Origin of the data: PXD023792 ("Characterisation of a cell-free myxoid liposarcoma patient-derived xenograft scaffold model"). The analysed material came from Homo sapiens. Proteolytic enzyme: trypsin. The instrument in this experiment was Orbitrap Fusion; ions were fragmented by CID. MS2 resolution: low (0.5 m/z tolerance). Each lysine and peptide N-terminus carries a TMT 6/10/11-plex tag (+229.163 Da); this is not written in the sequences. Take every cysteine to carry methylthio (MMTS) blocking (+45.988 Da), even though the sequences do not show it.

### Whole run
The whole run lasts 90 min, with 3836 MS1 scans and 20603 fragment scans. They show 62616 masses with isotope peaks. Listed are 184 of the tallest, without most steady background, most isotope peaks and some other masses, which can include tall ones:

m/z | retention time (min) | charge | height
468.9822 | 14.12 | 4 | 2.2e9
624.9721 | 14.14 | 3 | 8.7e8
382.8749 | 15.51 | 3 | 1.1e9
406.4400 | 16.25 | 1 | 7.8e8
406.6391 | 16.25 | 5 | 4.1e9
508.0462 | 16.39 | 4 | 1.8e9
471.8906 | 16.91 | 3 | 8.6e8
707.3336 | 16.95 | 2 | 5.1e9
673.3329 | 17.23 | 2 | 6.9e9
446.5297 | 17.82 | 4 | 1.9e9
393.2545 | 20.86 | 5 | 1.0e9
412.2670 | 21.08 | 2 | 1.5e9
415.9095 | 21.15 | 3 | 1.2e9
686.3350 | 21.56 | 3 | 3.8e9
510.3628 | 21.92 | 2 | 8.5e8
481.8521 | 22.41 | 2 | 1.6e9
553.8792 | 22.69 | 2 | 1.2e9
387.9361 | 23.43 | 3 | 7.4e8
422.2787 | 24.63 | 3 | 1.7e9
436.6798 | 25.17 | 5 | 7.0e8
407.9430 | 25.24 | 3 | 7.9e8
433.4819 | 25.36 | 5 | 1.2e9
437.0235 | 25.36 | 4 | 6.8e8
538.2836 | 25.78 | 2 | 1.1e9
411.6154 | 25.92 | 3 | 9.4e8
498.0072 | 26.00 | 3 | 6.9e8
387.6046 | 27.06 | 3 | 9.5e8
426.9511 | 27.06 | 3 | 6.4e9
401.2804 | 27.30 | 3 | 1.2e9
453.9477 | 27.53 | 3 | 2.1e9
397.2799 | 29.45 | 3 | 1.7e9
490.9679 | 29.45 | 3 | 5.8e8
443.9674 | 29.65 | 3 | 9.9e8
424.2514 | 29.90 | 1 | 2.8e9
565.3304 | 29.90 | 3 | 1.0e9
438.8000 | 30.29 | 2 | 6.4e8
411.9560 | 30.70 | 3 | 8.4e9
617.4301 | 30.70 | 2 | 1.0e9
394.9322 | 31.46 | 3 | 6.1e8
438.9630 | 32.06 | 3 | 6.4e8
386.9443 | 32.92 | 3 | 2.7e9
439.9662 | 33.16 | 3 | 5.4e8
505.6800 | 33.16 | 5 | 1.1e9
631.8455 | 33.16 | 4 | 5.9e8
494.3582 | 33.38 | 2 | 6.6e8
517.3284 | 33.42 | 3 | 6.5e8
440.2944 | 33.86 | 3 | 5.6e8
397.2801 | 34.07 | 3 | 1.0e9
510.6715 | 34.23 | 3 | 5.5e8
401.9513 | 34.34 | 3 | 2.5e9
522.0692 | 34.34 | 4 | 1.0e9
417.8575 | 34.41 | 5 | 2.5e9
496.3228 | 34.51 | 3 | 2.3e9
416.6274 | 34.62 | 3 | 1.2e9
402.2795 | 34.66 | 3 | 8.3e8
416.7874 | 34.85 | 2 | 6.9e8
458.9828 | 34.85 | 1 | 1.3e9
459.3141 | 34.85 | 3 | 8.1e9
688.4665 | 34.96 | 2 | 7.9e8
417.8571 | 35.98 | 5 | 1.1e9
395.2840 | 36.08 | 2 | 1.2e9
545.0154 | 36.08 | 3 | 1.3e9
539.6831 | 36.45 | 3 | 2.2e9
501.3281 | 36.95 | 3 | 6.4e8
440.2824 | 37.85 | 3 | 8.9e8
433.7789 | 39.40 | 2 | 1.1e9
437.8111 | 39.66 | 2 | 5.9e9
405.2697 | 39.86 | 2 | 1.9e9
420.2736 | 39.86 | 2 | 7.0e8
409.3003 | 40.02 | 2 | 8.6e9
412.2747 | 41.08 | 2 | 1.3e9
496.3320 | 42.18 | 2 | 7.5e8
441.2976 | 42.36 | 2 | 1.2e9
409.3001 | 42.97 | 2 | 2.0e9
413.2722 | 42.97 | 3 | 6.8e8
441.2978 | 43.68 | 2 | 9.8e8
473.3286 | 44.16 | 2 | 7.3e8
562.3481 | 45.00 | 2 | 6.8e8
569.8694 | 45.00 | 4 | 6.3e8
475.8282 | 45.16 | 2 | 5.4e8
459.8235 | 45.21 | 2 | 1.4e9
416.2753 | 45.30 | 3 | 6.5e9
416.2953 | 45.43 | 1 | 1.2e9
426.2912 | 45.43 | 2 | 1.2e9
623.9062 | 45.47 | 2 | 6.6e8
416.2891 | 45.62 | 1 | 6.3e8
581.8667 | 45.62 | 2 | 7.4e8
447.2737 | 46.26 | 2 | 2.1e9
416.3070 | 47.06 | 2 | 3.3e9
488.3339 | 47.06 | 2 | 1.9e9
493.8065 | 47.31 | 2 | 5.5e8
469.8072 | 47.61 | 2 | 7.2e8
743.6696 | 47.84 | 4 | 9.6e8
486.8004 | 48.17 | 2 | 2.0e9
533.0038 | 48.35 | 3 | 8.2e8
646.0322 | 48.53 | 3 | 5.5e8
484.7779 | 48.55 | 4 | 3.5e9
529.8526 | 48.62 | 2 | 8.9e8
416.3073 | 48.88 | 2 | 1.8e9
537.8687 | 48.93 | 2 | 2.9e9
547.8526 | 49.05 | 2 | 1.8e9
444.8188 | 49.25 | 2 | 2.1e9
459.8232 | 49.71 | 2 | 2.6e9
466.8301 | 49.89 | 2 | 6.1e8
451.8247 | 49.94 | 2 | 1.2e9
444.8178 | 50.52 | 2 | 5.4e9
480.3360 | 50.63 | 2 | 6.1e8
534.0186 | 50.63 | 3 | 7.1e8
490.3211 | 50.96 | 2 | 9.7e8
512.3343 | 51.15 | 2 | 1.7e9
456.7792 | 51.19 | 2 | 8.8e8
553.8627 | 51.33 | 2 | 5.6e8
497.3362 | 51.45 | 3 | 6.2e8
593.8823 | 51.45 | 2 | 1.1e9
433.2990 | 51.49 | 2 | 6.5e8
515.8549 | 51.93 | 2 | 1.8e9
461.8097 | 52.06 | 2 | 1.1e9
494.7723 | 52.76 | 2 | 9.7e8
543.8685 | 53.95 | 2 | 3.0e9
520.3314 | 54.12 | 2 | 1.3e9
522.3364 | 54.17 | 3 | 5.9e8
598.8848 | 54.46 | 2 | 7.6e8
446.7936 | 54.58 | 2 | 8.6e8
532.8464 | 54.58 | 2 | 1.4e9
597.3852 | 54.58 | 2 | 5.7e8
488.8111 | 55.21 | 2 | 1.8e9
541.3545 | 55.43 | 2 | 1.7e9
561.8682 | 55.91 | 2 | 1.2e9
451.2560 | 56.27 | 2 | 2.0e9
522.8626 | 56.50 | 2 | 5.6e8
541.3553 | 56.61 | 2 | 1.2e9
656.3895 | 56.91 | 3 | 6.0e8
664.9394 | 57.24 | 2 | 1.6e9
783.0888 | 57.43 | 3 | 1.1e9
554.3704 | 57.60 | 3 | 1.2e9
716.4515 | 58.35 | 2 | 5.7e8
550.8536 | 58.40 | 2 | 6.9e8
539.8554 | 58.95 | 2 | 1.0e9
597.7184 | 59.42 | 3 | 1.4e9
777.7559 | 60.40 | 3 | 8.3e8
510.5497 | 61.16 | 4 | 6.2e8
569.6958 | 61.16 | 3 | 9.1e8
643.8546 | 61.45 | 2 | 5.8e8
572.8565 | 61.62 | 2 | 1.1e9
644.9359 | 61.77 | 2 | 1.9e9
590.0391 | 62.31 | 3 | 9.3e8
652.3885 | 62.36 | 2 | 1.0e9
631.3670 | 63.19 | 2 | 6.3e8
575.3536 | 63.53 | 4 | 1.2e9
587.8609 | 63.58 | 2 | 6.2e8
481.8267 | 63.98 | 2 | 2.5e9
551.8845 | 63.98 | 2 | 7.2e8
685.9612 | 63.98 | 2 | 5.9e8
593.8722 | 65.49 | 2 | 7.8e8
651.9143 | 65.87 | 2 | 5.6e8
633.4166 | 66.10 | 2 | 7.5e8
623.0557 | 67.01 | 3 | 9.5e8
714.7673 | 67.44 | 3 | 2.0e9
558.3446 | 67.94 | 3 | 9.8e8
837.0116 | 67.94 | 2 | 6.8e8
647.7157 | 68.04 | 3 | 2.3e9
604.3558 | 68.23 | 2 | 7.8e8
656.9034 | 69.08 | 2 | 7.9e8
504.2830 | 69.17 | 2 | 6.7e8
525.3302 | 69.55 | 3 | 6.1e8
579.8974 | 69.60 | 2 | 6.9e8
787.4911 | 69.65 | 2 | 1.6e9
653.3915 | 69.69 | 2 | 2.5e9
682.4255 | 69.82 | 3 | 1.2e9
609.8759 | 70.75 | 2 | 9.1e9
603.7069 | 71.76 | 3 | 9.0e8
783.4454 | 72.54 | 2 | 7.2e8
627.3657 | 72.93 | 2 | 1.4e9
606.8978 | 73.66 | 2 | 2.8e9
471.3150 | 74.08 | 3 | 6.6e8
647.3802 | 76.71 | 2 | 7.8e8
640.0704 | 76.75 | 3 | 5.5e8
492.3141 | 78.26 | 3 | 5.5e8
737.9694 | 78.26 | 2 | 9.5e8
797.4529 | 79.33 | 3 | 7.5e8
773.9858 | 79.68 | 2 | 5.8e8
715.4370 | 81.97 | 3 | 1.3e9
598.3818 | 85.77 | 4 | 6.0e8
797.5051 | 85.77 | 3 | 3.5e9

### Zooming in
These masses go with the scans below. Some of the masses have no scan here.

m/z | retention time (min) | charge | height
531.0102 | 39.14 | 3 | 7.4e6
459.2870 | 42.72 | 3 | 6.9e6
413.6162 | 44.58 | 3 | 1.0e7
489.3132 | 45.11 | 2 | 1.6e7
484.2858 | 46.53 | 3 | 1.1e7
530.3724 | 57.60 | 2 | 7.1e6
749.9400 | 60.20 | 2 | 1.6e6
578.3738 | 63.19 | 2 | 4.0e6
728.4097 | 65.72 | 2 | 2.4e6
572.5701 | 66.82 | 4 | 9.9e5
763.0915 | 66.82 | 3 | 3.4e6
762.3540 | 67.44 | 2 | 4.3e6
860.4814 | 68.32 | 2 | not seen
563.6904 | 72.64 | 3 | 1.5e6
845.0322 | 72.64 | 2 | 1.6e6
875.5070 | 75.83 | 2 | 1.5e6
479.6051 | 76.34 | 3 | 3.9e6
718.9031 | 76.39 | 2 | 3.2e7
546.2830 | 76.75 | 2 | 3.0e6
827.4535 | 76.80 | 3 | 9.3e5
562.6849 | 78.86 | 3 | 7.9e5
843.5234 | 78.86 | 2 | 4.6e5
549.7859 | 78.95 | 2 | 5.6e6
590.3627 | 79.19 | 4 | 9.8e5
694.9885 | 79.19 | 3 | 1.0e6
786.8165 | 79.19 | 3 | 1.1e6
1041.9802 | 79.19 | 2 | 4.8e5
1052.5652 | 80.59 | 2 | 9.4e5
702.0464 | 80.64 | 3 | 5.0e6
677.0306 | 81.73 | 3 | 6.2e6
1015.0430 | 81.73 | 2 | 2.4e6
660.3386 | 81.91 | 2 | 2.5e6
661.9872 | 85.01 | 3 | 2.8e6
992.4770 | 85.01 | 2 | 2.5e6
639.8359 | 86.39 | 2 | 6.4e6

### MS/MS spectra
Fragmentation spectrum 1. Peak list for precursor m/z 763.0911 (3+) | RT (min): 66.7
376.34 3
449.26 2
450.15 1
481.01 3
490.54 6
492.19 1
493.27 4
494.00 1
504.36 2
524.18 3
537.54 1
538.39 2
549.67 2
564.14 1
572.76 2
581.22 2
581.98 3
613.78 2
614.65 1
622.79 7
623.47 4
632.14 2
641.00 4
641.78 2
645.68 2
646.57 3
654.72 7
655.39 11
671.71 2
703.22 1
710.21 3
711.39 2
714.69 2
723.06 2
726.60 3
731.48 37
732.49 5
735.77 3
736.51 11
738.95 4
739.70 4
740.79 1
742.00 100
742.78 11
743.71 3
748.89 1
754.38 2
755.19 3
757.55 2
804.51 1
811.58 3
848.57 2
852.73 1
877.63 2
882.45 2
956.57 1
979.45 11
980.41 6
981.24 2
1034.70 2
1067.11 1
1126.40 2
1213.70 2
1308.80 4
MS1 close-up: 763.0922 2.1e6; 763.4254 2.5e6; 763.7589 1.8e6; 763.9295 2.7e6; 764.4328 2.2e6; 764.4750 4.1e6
What each peak is:
- y1, 376.34
- y4, 710.21
- y5, 811.58
- y7, 979.45
- y7++, 490.54
- b7, 1308.80
- b9++, 738.95
- y7 13C, 980.41
Candidates, best first:
1) M(ox)KLNISFPATGCQK: near certain, 99%

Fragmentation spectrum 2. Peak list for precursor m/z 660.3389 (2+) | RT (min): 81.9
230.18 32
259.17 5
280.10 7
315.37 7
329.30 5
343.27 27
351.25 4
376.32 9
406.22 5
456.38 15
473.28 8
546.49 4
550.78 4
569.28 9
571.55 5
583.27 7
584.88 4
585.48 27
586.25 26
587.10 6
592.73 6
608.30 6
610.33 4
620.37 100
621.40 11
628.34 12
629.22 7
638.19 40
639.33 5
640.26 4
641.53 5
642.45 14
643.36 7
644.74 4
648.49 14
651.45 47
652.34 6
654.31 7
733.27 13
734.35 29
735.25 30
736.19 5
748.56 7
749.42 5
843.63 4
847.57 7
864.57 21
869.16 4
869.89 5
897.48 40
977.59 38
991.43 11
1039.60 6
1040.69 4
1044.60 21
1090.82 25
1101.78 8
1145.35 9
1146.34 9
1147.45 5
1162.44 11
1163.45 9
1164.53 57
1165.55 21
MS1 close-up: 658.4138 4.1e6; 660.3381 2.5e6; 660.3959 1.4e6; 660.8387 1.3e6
What each peak is:
- y5, 735.25
- y6, 864.57
- y7, 977.59
- b1, 343.27
- b2, 456.38
- b3, 585.48
- b4, 734.35
- b5, 897.48
- b6, 1044.60
- b7, 1145.35
- y2-NH3, 259.17
- y3-NH3, 406.22
- y4-NH3, 569.28
- a1, 315.37
- precursor-H2O++, 651.45
- y5 13C, 736.19
Candidates, best first:
1) LLECYFTR: near certain, 99%

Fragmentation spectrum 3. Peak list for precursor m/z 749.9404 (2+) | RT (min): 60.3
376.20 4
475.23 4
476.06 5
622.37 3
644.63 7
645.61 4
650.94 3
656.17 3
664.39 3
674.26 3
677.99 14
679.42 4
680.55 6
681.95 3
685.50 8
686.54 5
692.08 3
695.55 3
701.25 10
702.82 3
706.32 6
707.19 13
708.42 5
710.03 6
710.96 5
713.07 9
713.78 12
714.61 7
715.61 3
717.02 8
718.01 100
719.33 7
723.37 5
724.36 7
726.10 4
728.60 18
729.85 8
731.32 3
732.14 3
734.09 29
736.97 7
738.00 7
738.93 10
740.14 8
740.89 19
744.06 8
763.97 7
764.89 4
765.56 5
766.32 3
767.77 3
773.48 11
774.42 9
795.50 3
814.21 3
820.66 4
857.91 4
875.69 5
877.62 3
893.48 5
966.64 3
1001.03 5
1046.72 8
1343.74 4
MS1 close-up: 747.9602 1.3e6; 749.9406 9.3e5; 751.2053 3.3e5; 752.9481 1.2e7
What each peak is:
- y1, 376.20
- y2, 475.23
- y4, 679.42
- b6, 820.66
- precursor-H2O++, 740.89
Candidates, best first:
1) ASFSVVGM(ox)VK: very likely, 90%

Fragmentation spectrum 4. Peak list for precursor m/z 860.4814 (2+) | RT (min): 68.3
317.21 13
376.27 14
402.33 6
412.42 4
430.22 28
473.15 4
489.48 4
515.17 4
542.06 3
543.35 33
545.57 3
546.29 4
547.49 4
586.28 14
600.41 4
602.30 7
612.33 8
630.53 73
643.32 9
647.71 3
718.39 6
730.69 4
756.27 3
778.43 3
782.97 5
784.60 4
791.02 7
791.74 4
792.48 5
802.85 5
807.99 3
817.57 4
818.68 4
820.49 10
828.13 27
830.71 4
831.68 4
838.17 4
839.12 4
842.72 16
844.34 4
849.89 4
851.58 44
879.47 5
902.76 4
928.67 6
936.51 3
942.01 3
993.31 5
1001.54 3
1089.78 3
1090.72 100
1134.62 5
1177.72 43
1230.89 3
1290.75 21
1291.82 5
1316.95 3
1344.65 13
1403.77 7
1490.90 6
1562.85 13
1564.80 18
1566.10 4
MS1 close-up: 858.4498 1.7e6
What each peak is:
- y1, 376.27
- y2, 489.48
- y3, 586.28
- y4, 643.32
- y5, 792.48
- y6, 879.47
- y7, 936.51
- y9, 1090.72
- y10, 1177.72
- y11, 1290.75
- y12, 1403.77
- b1, 317.21
- b2, 430.22
- b3, 543.35
- b4, 630.53
- b6, 784.60
- b8, 928.67
- b10, 1134.62
- b12, 1344.65
- b2-H2O, 412.42
- b4-H2O, 612.33
- a2, 402.33
- a4, 602.30
- precursor-H2O++, 851.58
- y11 13C, 1291.82
Candidates, best first:
1) SILSPGGSCGPIK: near certain, 99%

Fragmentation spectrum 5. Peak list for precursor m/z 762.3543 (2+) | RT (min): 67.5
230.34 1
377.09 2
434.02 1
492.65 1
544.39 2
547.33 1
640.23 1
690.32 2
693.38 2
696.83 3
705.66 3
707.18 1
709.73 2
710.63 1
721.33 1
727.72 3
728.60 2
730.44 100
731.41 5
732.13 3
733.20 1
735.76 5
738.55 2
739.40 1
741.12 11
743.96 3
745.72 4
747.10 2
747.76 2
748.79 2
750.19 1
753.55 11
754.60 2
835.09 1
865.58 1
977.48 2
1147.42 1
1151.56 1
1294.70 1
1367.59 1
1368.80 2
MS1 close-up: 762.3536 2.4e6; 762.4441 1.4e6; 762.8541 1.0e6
What each peak is:
- precursor-H2O++, 753.55
Candidates, best first:
1) FGLCAYM(ox)SQGR: very likely, 90%

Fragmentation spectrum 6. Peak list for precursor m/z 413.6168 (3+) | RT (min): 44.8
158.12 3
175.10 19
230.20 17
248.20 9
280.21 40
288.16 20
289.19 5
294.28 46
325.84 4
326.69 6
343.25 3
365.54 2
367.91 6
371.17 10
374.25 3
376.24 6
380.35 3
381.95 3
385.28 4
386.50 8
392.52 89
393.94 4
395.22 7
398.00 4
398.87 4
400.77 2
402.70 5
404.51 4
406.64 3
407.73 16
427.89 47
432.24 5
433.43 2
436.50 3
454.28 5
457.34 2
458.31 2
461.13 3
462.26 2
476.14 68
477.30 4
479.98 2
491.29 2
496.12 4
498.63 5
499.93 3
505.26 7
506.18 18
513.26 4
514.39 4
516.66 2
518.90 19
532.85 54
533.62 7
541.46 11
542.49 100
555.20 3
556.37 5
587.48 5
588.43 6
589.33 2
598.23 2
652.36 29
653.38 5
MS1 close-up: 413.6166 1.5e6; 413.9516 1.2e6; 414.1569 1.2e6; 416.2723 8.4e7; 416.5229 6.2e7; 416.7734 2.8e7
What each peak is:
- y1, 175.10
- y2, 288.16
- y3, 385.28
- y6, 652.36
- b1, 587.48
- b1++, 294.28
- b3++, 371.17
- b4++, 427.89
- b5++, 476.14
- b6++, 532.85
- precursor-H2O+++, 407.73
- y6 13C, 653.38
Candidates, best first:
1) KGPLPLR: very likely, 85%
2) KGPIPIR: long shot, 5%

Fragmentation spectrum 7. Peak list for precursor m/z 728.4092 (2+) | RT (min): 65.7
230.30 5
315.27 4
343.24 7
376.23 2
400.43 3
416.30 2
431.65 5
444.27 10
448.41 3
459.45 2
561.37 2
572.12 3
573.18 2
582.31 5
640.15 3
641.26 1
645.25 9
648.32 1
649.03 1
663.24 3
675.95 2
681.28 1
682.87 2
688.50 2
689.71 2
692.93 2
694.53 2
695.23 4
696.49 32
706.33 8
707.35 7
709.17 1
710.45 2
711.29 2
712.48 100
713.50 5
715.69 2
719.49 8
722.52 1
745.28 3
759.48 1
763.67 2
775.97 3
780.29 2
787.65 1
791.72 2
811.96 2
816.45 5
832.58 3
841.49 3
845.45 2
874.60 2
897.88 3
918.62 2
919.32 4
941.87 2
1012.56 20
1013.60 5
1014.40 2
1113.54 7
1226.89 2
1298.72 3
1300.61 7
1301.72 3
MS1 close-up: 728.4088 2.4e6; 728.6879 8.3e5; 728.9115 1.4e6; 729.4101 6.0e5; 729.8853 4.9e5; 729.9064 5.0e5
What each peak is:
- y1, 376.23
- y3, 582.31
- y4, 745.28
- y5, 816.45
- y7, 1012.56
- y8, 1113.54
- b1, 343.24
- b2, 444.27
- b6, 874.60
- a1, 315.27
- a2, 416.30
- precursor-H2O++, 719.49
- y7 13C, 1013.60
Candidates, best first:
1) LTPVAYGCK: near certain, 99%

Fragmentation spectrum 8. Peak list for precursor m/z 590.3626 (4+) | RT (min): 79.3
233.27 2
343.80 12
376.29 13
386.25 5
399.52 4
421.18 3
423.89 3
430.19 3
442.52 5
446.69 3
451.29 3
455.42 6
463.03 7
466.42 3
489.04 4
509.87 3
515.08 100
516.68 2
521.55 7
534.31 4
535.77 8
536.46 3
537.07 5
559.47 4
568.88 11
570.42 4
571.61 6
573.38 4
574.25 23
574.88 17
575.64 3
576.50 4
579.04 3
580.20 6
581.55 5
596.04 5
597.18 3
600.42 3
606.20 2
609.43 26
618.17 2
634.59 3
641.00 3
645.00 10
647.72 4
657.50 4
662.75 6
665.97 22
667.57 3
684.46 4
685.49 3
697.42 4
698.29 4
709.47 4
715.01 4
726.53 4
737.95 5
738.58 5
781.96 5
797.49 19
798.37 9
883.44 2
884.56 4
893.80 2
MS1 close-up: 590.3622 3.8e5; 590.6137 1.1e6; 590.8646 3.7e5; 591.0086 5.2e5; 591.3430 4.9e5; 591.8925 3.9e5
What each peak is:
- y1, 376.29
- y3, 574.25
- y5++, 515.08
- y7++, 645.00
- b4, 684.46
- b5, 797.49
- b6, 884.56
- b8++, 535.77
- b9++, 609.43
- b10++, 665.97
- b5 13C, 798.37
Candidates, best first:
1) LLEVLSGEM(ox)LPKPTK: near certain, 99%

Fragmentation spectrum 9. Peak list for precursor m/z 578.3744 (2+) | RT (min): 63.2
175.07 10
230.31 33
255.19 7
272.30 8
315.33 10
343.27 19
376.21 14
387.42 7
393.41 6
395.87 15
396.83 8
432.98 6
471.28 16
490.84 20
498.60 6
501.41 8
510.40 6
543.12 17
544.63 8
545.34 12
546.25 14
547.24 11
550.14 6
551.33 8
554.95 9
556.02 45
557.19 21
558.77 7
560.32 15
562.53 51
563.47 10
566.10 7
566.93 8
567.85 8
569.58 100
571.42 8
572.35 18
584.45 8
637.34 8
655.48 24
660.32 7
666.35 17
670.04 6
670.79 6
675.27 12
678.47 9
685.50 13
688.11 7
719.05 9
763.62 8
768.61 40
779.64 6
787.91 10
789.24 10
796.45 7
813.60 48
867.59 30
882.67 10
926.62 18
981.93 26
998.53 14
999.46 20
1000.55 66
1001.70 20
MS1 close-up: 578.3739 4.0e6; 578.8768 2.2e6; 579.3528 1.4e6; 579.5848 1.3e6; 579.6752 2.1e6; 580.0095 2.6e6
What each peak is:
- y1, 175.07
- y4, 501.41
- y5, 572.35
- y6, 685.50
- y7, 813.60
- b1, 343.27
- b2, 471.28
- b3, 584.45
- b4, 655.48
- b5, 768.61
- b6, 867.59
- y7-NH3, 796.45
- a1, 315.33
- precursor-H2O++, 569.58
Candidates, best first:
1) LQLALVNR: near certain, 99%

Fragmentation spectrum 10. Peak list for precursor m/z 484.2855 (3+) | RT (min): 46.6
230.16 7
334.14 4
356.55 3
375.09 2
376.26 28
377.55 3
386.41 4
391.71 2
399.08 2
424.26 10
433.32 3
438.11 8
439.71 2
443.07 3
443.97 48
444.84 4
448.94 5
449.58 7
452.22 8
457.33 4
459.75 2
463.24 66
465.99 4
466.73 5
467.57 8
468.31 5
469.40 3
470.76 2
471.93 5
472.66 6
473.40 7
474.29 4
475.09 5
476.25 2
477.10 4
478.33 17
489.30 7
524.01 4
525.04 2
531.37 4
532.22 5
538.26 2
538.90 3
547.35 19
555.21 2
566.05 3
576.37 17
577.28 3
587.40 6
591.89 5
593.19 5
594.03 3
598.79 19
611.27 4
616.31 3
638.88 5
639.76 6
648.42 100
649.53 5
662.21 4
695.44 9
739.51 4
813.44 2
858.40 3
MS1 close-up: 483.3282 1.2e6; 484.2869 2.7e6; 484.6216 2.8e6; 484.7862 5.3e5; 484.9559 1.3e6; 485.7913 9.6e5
What each peak is:
- y1, 376.26
- y2, 489.30
- y3, 576.37
- y4, 739.51
- y5++, 452.22
- b3-NH3, 695.44
- precursor-H2O+++, 478.33
- y3 13C, 577.28
Candidates, best first:
1) RYYYSIK: near certain, 99%

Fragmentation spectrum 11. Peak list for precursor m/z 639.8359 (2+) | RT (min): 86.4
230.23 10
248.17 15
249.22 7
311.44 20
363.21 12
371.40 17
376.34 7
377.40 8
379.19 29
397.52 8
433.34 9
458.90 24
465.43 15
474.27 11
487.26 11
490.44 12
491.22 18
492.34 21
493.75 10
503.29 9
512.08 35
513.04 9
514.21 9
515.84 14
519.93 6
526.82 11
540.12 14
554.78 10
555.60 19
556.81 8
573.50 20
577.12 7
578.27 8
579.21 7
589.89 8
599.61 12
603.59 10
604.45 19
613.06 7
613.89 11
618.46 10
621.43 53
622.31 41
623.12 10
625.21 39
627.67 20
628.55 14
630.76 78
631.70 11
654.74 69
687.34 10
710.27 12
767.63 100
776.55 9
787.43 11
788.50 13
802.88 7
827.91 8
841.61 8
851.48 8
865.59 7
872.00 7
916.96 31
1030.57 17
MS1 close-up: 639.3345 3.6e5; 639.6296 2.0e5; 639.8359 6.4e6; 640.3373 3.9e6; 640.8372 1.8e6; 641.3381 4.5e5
What each peak is:
- y4, 363.21
- y5, 512.08
- y6, 625.21
- b3, 555.60
- b4, 654.74
- b5, 767.63
- b8, 1030.57
- precursor-H2O++, 630.76
- y5 13C, 513.04
Candidates, best first:
1) VLLVLCGGDD: near certain, 99%

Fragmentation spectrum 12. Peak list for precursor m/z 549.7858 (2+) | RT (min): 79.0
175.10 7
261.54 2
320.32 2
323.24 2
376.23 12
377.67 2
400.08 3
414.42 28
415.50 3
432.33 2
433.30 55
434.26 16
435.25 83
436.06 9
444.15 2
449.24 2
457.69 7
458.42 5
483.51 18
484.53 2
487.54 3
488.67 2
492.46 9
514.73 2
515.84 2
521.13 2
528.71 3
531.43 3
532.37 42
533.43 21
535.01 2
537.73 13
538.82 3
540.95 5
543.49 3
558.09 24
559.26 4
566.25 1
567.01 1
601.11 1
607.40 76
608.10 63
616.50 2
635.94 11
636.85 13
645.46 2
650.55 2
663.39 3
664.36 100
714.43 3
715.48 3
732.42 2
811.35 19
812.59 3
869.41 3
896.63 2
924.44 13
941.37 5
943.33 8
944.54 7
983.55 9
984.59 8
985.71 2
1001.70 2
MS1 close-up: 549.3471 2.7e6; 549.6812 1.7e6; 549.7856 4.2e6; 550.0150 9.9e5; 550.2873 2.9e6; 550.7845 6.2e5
What each peak is:
- y1, 175.10
- y3, 435.25
- y5, 663.39
- b4, 664.36
- b5, 811.35
- b6, 924.44
- y5-H2O, 645.46
- precursor-H2O++, 540.95
- y3 13C, 436.06
Candidates, best first:
1) GCLDFLR: very likely, 90%

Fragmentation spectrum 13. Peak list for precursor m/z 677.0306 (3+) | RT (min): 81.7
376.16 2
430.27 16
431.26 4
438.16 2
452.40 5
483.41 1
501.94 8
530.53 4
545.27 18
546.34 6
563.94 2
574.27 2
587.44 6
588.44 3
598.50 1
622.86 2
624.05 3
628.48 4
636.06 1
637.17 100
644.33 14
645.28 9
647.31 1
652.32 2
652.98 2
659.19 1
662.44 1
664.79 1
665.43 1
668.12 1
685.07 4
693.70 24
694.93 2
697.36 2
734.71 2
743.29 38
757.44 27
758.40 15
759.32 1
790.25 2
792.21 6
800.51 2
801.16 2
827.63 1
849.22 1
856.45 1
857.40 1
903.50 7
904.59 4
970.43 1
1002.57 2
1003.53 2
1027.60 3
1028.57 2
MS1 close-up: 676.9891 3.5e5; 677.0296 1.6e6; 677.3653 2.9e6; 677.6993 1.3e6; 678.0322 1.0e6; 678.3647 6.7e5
What each peak is:
- y4, 430.27
- y5, 545.27
- y6, 644.33
- y7, 757.44
- y10, 1027.60
- y11++, 563.94
- b7, 903.50
- b8, 1002.57
- b9++, 530.53
- b10++, 587.44
- b11++, 637.17
- b12++, 693.70
- b13++, 743.29
- b14++, 800.51
- y4 13C, 431.26
- y5 13C, 546.34
- y7 13C, 758.40
- b7 13C, 904.59
- y10 13C, 1028.57
Candidates, best first:
1) LCSGPGIVGNVLVDPSAR: near certain, 99%

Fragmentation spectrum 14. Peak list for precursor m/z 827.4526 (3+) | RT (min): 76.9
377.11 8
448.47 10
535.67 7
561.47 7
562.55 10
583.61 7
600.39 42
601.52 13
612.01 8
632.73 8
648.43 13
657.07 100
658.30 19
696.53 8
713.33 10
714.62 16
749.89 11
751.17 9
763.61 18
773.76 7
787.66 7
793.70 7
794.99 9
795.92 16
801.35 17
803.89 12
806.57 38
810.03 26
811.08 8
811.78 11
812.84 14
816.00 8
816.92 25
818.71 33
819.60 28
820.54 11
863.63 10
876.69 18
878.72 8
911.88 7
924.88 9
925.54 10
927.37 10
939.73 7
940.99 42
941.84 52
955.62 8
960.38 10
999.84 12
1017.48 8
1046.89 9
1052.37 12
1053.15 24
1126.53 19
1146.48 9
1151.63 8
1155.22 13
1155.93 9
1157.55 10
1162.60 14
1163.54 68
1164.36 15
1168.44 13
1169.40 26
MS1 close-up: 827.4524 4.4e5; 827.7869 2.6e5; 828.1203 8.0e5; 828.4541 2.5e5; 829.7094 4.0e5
What each peak is:
- y5, 600.39
- y8, 955.62
- y9++, 657.07
- y10++, 714.62
- y12++, 793.70
- y14++, 924.88
- y15++, 960.38
- y16++, 1017.48
- y17++, 1052.37
- b1, 377.11
- b9, 1168.44
- b10++, 763.61
- b12++, 876.69
- b13++, 940.99
- y5 13C, 601.52
Candidates, best first:
1) FALACNASDKIIEPIQSR: near certain, 99%

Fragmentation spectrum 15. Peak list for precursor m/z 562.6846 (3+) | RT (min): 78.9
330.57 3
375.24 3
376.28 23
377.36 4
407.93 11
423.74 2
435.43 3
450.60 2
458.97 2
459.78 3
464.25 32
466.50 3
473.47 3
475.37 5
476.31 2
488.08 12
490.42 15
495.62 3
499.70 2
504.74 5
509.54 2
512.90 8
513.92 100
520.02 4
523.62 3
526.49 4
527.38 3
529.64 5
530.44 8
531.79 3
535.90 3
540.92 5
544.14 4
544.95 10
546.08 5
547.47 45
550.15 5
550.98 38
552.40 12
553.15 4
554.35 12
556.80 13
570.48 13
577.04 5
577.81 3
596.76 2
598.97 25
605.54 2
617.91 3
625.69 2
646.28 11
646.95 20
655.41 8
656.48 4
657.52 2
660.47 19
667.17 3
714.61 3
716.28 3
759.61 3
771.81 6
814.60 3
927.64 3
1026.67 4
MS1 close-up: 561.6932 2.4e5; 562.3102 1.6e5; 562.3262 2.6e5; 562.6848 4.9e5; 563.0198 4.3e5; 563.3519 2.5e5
What each peak is:
- y1, 376.28
- y2, 490.42
- y3, 547.47
- y4, 660.47
- y5, 759.61
- b6, 814.60
- b6++, 407.93
- b7, 927.64
- b7++, 464.25
- b8, 1026.67
- b8++, 513.92
- b9++, 570.48
- b10++, 598.97
- b11-H2O++, 646.95
- precursor-H2O+++, 556.80
- y1 13C, 377.36
Candidates, best first:
1) GIPIGM(ox)LVLGNK: near certain, 99%

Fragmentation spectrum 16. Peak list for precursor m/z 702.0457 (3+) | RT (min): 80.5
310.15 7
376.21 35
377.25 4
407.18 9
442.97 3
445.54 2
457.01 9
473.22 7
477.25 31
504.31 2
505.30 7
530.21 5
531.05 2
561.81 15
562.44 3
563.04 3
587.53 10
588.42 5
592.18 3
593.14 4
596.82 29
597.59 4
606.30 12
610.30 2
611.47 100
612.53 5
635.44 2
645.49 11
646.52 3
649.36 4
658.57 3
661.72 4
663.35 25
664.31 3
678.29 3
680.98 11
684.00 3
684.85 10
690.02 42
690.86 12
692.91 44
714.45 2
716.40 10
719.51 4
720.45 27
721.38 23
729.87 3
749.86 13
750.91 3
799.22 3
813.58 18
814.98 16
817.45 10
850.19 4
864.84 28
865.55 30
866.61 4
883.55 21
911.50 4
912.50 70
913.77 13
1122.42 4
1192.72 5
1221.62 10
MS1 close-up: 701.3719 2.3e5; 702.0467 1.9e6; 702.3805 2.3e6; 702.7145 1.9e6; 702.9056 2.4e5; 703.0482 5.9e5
What each peak is:
- y1, 376.21
- y2, 477.25
- y3, 606.30
- y4, 663.35
- y5, 720.45
- y6, 883.55
- y9, 1192.72
- y9++, 596.82
- b5++, 407.18
- b6, 912.50
- b7++, 505.30
- b8, 1122.42
- b8++, 561.81
- b9, 1221.62
- b9++, 611.47
- b10++, 692.91
- b12++, 749.86
- b14++, 864.84
- y1 13C, 377.25
- y4 13C, 664.31
Candidates, best first:
1) CYTAVVPLVYGGETK: near certain, 99%

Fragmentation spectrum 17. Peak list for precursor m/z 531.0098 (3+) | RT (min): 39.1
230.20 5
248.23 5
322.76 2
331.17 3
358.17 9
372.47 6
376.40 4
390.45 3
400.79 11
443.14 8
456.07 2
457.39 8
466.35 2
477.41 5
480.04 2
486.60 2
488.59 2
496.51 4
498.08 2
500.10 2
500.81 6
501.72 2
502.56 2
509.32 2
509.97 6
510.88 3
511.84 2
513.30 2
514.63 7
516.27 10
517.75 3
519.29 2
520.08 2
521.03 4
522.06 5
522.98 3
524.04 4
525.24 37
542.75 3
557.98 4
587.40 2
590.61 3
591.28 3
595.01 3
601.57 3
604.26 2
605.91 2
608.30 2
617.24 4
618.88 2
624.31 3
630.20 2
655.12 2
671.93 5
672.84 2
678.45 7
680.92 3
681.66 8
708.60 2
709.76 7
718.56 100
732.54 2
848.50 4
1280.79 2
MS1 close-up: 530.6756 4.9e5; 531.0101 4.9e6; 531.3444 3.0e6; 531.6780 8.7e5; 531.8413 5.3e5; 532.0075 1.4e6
What each peak is:
- y1, 376.40
- y2, 477.41
- y3, 591.28
- y4, 678.45
- y6, 848.50
- b4++, 400.79
- b5++, 457.39
- b6++, 500.81
- b7++, 557.98
- y1-H2O, 358.17
- precursor-H2O+++, 525.24
Candidates, best first:
1) KGVGLSNTK: near certain, 99%

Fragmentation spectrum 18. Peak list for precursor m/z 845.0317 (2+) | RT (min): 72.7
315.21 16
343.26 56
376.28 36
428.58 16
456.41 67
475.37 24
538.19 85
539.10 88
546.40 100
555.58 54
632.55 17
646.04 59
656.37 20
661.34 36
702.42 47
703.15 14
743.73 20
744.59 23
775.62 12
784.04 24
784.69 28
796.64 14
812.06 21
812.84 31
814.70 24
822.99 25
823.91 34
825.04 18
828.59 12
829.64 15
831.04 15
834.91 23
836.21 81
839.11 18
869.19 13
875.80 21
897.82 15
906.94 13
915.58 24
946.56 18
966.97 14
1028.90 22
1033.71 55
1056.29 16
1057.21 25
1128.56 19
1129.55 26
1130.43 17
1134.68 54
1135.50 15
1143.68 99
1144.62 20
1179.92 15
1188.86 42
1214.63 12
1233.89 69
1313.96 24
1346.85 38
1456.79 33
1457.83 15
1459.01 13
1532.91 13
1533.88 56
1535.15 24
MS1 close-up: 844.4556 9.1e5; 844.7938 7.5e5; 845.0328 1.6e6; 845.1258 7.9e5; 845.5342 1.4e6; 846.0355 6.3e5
What each peak is:
- y1, 376.28
- y2, 475.37
- y3, 546.40
- y4, 661.34
- y7, 946.56
- y8, 1033.71
- y9, 1134.68
- y10, 1233.89
- y11, 1346.85
- b1, 343.26
- b2, 456.41
- b3, 555.58
- b4, 656.37
- b7, 915.58
- b9, 1143.68
- b10, 1214.63
- a1, 315.21
- precursor-H2O++, 836.21
- y9 13C, 1135.50
- b9 13C, 1144.62
Candidates, best first:
1) LIVTSATLDAVK: near certain, 99%

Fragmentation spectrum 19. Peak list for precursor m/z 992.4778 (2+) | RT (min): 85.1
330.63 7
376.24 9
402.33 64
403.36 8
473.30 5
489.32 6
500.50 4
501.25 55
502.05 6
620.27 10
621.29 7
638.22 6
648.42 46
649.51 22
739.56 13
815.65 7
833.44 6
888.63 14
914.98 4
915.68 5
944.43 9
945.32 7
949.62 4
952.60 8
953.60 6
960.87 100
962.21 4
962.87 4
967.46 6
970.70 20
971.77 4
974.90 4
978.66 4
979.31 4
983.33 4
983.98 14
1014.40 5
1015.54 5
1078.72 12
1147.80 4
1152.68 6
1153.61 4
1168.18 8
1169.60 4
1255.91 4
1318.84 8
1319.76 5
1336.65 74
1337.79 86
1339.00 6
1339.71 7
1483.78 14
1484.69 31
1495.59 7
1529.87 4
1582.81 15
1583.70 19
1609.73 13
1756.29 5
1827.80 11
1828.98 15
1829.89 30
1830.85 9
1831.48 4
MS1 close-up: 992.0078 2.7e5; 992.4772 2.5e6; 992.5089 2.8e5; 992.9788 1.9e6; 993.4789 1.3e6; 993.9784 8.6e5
What each peak is:
- y1, 376.24
- y2, 489.32
- y4, 739.56
- y5, 888.63
- y7, 1152.68
- y9, 1336.65
- y10, 1483.78
- y11, 1582.81
- b2, 402.33
- b3, 501.25
- b4, 648.42
- b11, 1495.59
- b8-H2O, 1078.72
- a3, 473.30
- y8++ or y3-H2O, 620.27
- b2 13C, 403.36
- b3 13C, 502.05
- b4 13C, 649.51
- y7 13C, 1153.61
Candidates, best first:
1) GDVFPSYTCTCLK: near certain, 99%

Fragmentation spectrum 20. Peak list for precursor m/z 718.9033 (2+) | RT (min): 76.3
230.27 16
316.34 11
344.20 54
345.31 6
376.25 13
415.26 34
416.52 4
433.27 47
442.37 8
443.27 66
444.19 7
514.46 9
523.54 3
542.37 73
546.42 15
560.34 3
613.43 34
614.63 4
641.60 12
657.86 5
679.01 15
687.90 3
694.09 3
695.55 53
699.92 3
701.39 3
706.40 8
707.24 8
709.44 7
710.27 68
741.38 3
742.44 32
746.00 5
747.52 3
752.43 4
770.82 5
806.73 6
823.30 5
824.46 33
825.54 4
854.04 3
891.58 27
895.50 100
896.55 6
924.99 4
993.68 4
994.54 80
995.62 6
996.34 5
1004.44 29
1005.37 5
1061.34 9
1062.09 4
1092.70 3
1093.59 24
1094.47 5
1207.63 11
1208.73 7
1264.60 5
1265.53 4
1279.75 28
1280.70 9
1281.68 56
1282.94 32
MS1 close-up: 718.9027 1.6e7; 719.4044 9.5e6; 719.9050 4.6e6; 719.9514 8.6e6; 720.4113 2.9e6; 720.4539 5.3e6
What each peak is:
- y1, 376.25
- y2, 433.27
- y3, 546.42
- y4, 695.55
- y5, 824.46
- y6, 895.50
- y7, 994.54
- y8, 1093.59
- b1, 344.20
- b2, 443.27
- b3, 542.37
- b4, 613.43
- b5, 742.44
- b6, 891.58
- b7, 1004.44
- a1, 316.34
- a2, 415.26
- a3, 514.46
- precursor-H2O++, 710.27
- b2 13C, 444.19
- b4 13C, 614.63
- y5 13C, 825.54
- y6 13C, 896.55
- y7 13C, 995.62
- b7 13C, 1005.37
- y8 13C, 1094.47
Candidates, best first:
1) NVVAECLGK: near certain, 99%

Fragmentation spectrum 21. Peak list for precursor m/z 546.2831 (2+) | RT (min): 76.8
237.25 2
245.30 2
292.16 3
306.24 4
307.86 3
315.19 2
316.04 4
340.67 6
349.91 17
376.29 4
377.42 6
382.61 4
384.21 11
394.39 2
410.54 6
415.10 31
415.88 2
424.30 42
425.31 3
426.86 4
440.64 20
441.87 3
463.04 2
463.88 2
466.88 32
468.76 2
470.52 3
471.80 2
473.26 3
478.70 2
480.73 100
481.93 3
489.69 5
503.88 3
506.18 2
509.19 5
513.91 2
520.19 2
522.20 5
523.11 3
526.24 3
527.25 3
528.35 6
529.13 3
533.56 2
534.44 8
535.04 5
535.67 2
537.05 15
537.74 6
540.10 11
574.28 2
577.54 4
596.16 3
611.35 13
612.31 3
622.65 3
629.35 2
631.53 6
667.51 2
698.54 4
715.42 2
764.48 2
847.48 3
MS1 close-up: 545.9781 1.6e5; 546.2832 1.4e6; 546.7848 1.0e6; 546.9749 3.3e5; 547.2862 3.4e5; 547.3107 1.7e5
What each peak is:
- y2, 245.30
- y3, 394.39
- y6, 715.42
- b1, 377.42
- b3, 611.35
- b4, 698.54
- b4++, 349.91
- b5, 847.48
- b5++, 424.30
- b6++, 480.73
- precursor-H2O++, 537.05
- b3 13C, 612.31
Candidates, best first:
1) FPHSCLL: likely, 65%

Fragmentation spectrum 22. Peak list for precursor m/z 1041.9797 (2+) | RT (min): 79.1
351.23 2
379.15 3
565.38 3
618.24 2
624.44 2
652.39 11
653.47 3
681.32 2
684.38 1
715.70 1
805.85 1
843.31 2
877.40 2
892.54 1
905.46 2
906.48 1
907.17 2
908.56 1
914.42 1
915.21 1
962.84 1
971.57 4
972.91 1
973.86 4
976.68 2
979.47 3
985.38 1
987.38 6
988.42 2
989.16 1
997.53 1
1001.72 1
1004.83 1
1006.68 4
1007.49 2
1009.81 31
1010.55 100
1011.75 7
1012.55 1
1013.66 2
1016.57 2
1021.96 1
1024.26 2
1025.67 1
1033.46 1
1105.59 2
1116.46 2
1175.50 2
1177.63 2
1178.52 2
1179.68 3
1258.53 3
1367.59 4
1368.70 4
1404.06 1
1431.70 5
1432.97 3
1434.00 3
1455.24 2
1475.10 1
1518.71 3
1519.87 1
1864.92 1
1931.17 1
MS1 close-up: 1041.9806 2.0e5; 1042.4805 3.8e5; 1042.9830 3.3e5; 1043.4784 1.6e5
What each peak is:
- y5, 681.32
- y13, 1431.70
- y14, 1518.71
- b1, 379.15
- b2, 565.38
- b3, 652.39
- b6, 905.46
- b7, 1006.68
- b8, 1105.59
- a6, 877.40
- b3 13C, 653.47
- b6 13C, 906.48
- b7 13C, 1007.49
- y14 13C, 1519.87
Candidates, best first:
1) CWSPGVTVAPEM(ox)CPIR: very likely, 90%

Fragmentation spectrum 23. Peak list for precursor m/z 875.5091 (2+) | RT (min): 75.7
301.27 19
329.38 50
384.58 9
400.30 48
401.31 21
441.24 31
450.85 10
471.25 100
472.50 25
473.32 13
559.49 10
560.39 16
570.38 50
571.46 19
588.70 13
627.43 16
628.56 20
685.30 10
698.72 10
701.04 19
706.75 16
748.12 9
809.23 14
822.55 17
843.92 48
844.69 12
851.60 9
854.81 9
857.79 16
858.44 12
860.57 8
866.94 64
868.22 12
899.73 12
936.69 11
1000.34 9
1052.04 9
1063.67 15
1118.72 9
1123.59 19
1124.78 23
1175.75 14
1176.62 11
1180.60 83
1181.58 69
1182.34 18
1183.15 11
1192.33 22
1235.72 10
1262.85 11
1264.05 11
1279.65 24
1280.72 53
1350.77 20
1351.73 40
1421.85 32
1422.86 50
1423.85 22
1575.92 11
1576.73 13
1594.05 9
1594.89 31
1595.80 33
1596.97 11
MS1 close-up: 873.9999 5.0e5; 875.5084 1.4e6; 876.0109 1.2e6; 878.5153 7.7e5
What each peak is:
- y3, 401.31
- y7, 851.60
- y10, 1123.59
- y11, 1180.60
- y12, 1279.65
- y13, 1350.77
- y14, 1421.85
- b1, 329.38
- b2, 400.30
- b3, 471.25
- b4, 570.38
- b5, 627.43
- b10, 1175.75
- b11, 1262.85
- b14, 1575.92
- a1, 301.27
- precursor-H2O++, 866.94
- b4 13C, 571.46
- b10 13C, 1176.62
- y11 13C, 1181.58
- b11 13C, 1264.05
- b14 13C, 1576.73
Candidates, best first:
1) VAAVGGQSYLSSILR: near certain, 99%

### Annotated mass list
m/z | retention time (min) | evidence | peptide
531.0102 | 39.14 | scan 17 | KGVGLSNTK
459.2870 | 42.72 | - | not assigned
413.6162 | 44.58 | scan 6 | KGPLPLR
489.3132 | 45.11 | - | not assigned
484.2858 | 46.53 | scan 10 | RYYYSIK
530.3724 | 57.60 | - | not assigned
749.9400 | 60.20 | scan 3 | ASFSVVGM(ox)VK
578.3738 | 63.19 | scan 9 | LQLALVNR
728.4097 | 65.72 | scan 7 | LTPVAYGCK
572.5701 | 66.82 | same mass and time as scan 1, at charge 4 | M(ox)KLNISFPATGCQK
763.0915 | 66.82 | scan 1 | M(ox)KLNISFPATGCQK
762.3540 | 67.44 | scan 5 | FGLCAYM(ox)SQGR
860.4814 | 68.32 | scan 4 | SILSPGGSCGPIK
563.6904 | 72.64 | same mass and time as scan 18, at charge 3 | LIVTSATLDAVK
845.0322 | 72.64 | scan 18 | LIVTSATLDAVK
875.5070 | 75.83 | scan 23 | VAAVGGQSYLSSILR
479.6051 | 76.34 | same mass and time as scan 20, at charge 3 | NVVAECLGK
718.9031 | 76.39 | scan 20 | NVVAECLGK
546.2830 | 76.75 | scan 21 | FPHSCLL (uncertain)
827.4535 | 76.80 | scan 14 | FALACNASDKIIEPIQSR
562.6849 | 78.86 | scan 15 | GIPIGM(ox)LVLGNK
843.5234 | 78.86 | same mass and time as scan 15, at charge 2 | GIPIGM(ox)LVLGNK
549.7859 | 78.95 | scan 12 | GCLDFLR
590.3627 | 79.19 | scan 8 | LLEVLSGEM(ox)LPKPTK
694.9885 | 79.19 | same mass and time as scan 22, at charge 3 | CWSPGVTVAPEM(ox)CPIR
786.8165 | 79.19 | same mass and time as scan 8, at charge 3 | LLEVLSGEM(ox)LPKPTK
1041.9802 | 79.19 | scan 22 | CWSPGVTVAPEM(ox)CPIR
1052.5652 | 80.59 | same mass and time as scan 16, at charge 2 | CYTAVVPLVYGGETK
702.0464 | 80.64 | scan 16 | CYTAVVPLVYGGETK
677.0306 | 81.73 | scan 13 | LCSGPGIVGNVLVDPSAR
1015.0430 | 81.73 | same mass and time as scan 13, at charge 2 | LCSGPGIVGNVLVDPSAR
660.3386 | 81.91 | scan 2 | LLECYFTR
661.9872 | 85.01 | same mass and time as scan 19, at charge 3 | GDVFPSYTCTCLK
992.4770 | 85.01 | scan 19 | GDVFPSYTCTCLK
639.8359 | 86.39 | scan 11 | VLLVLCGGDD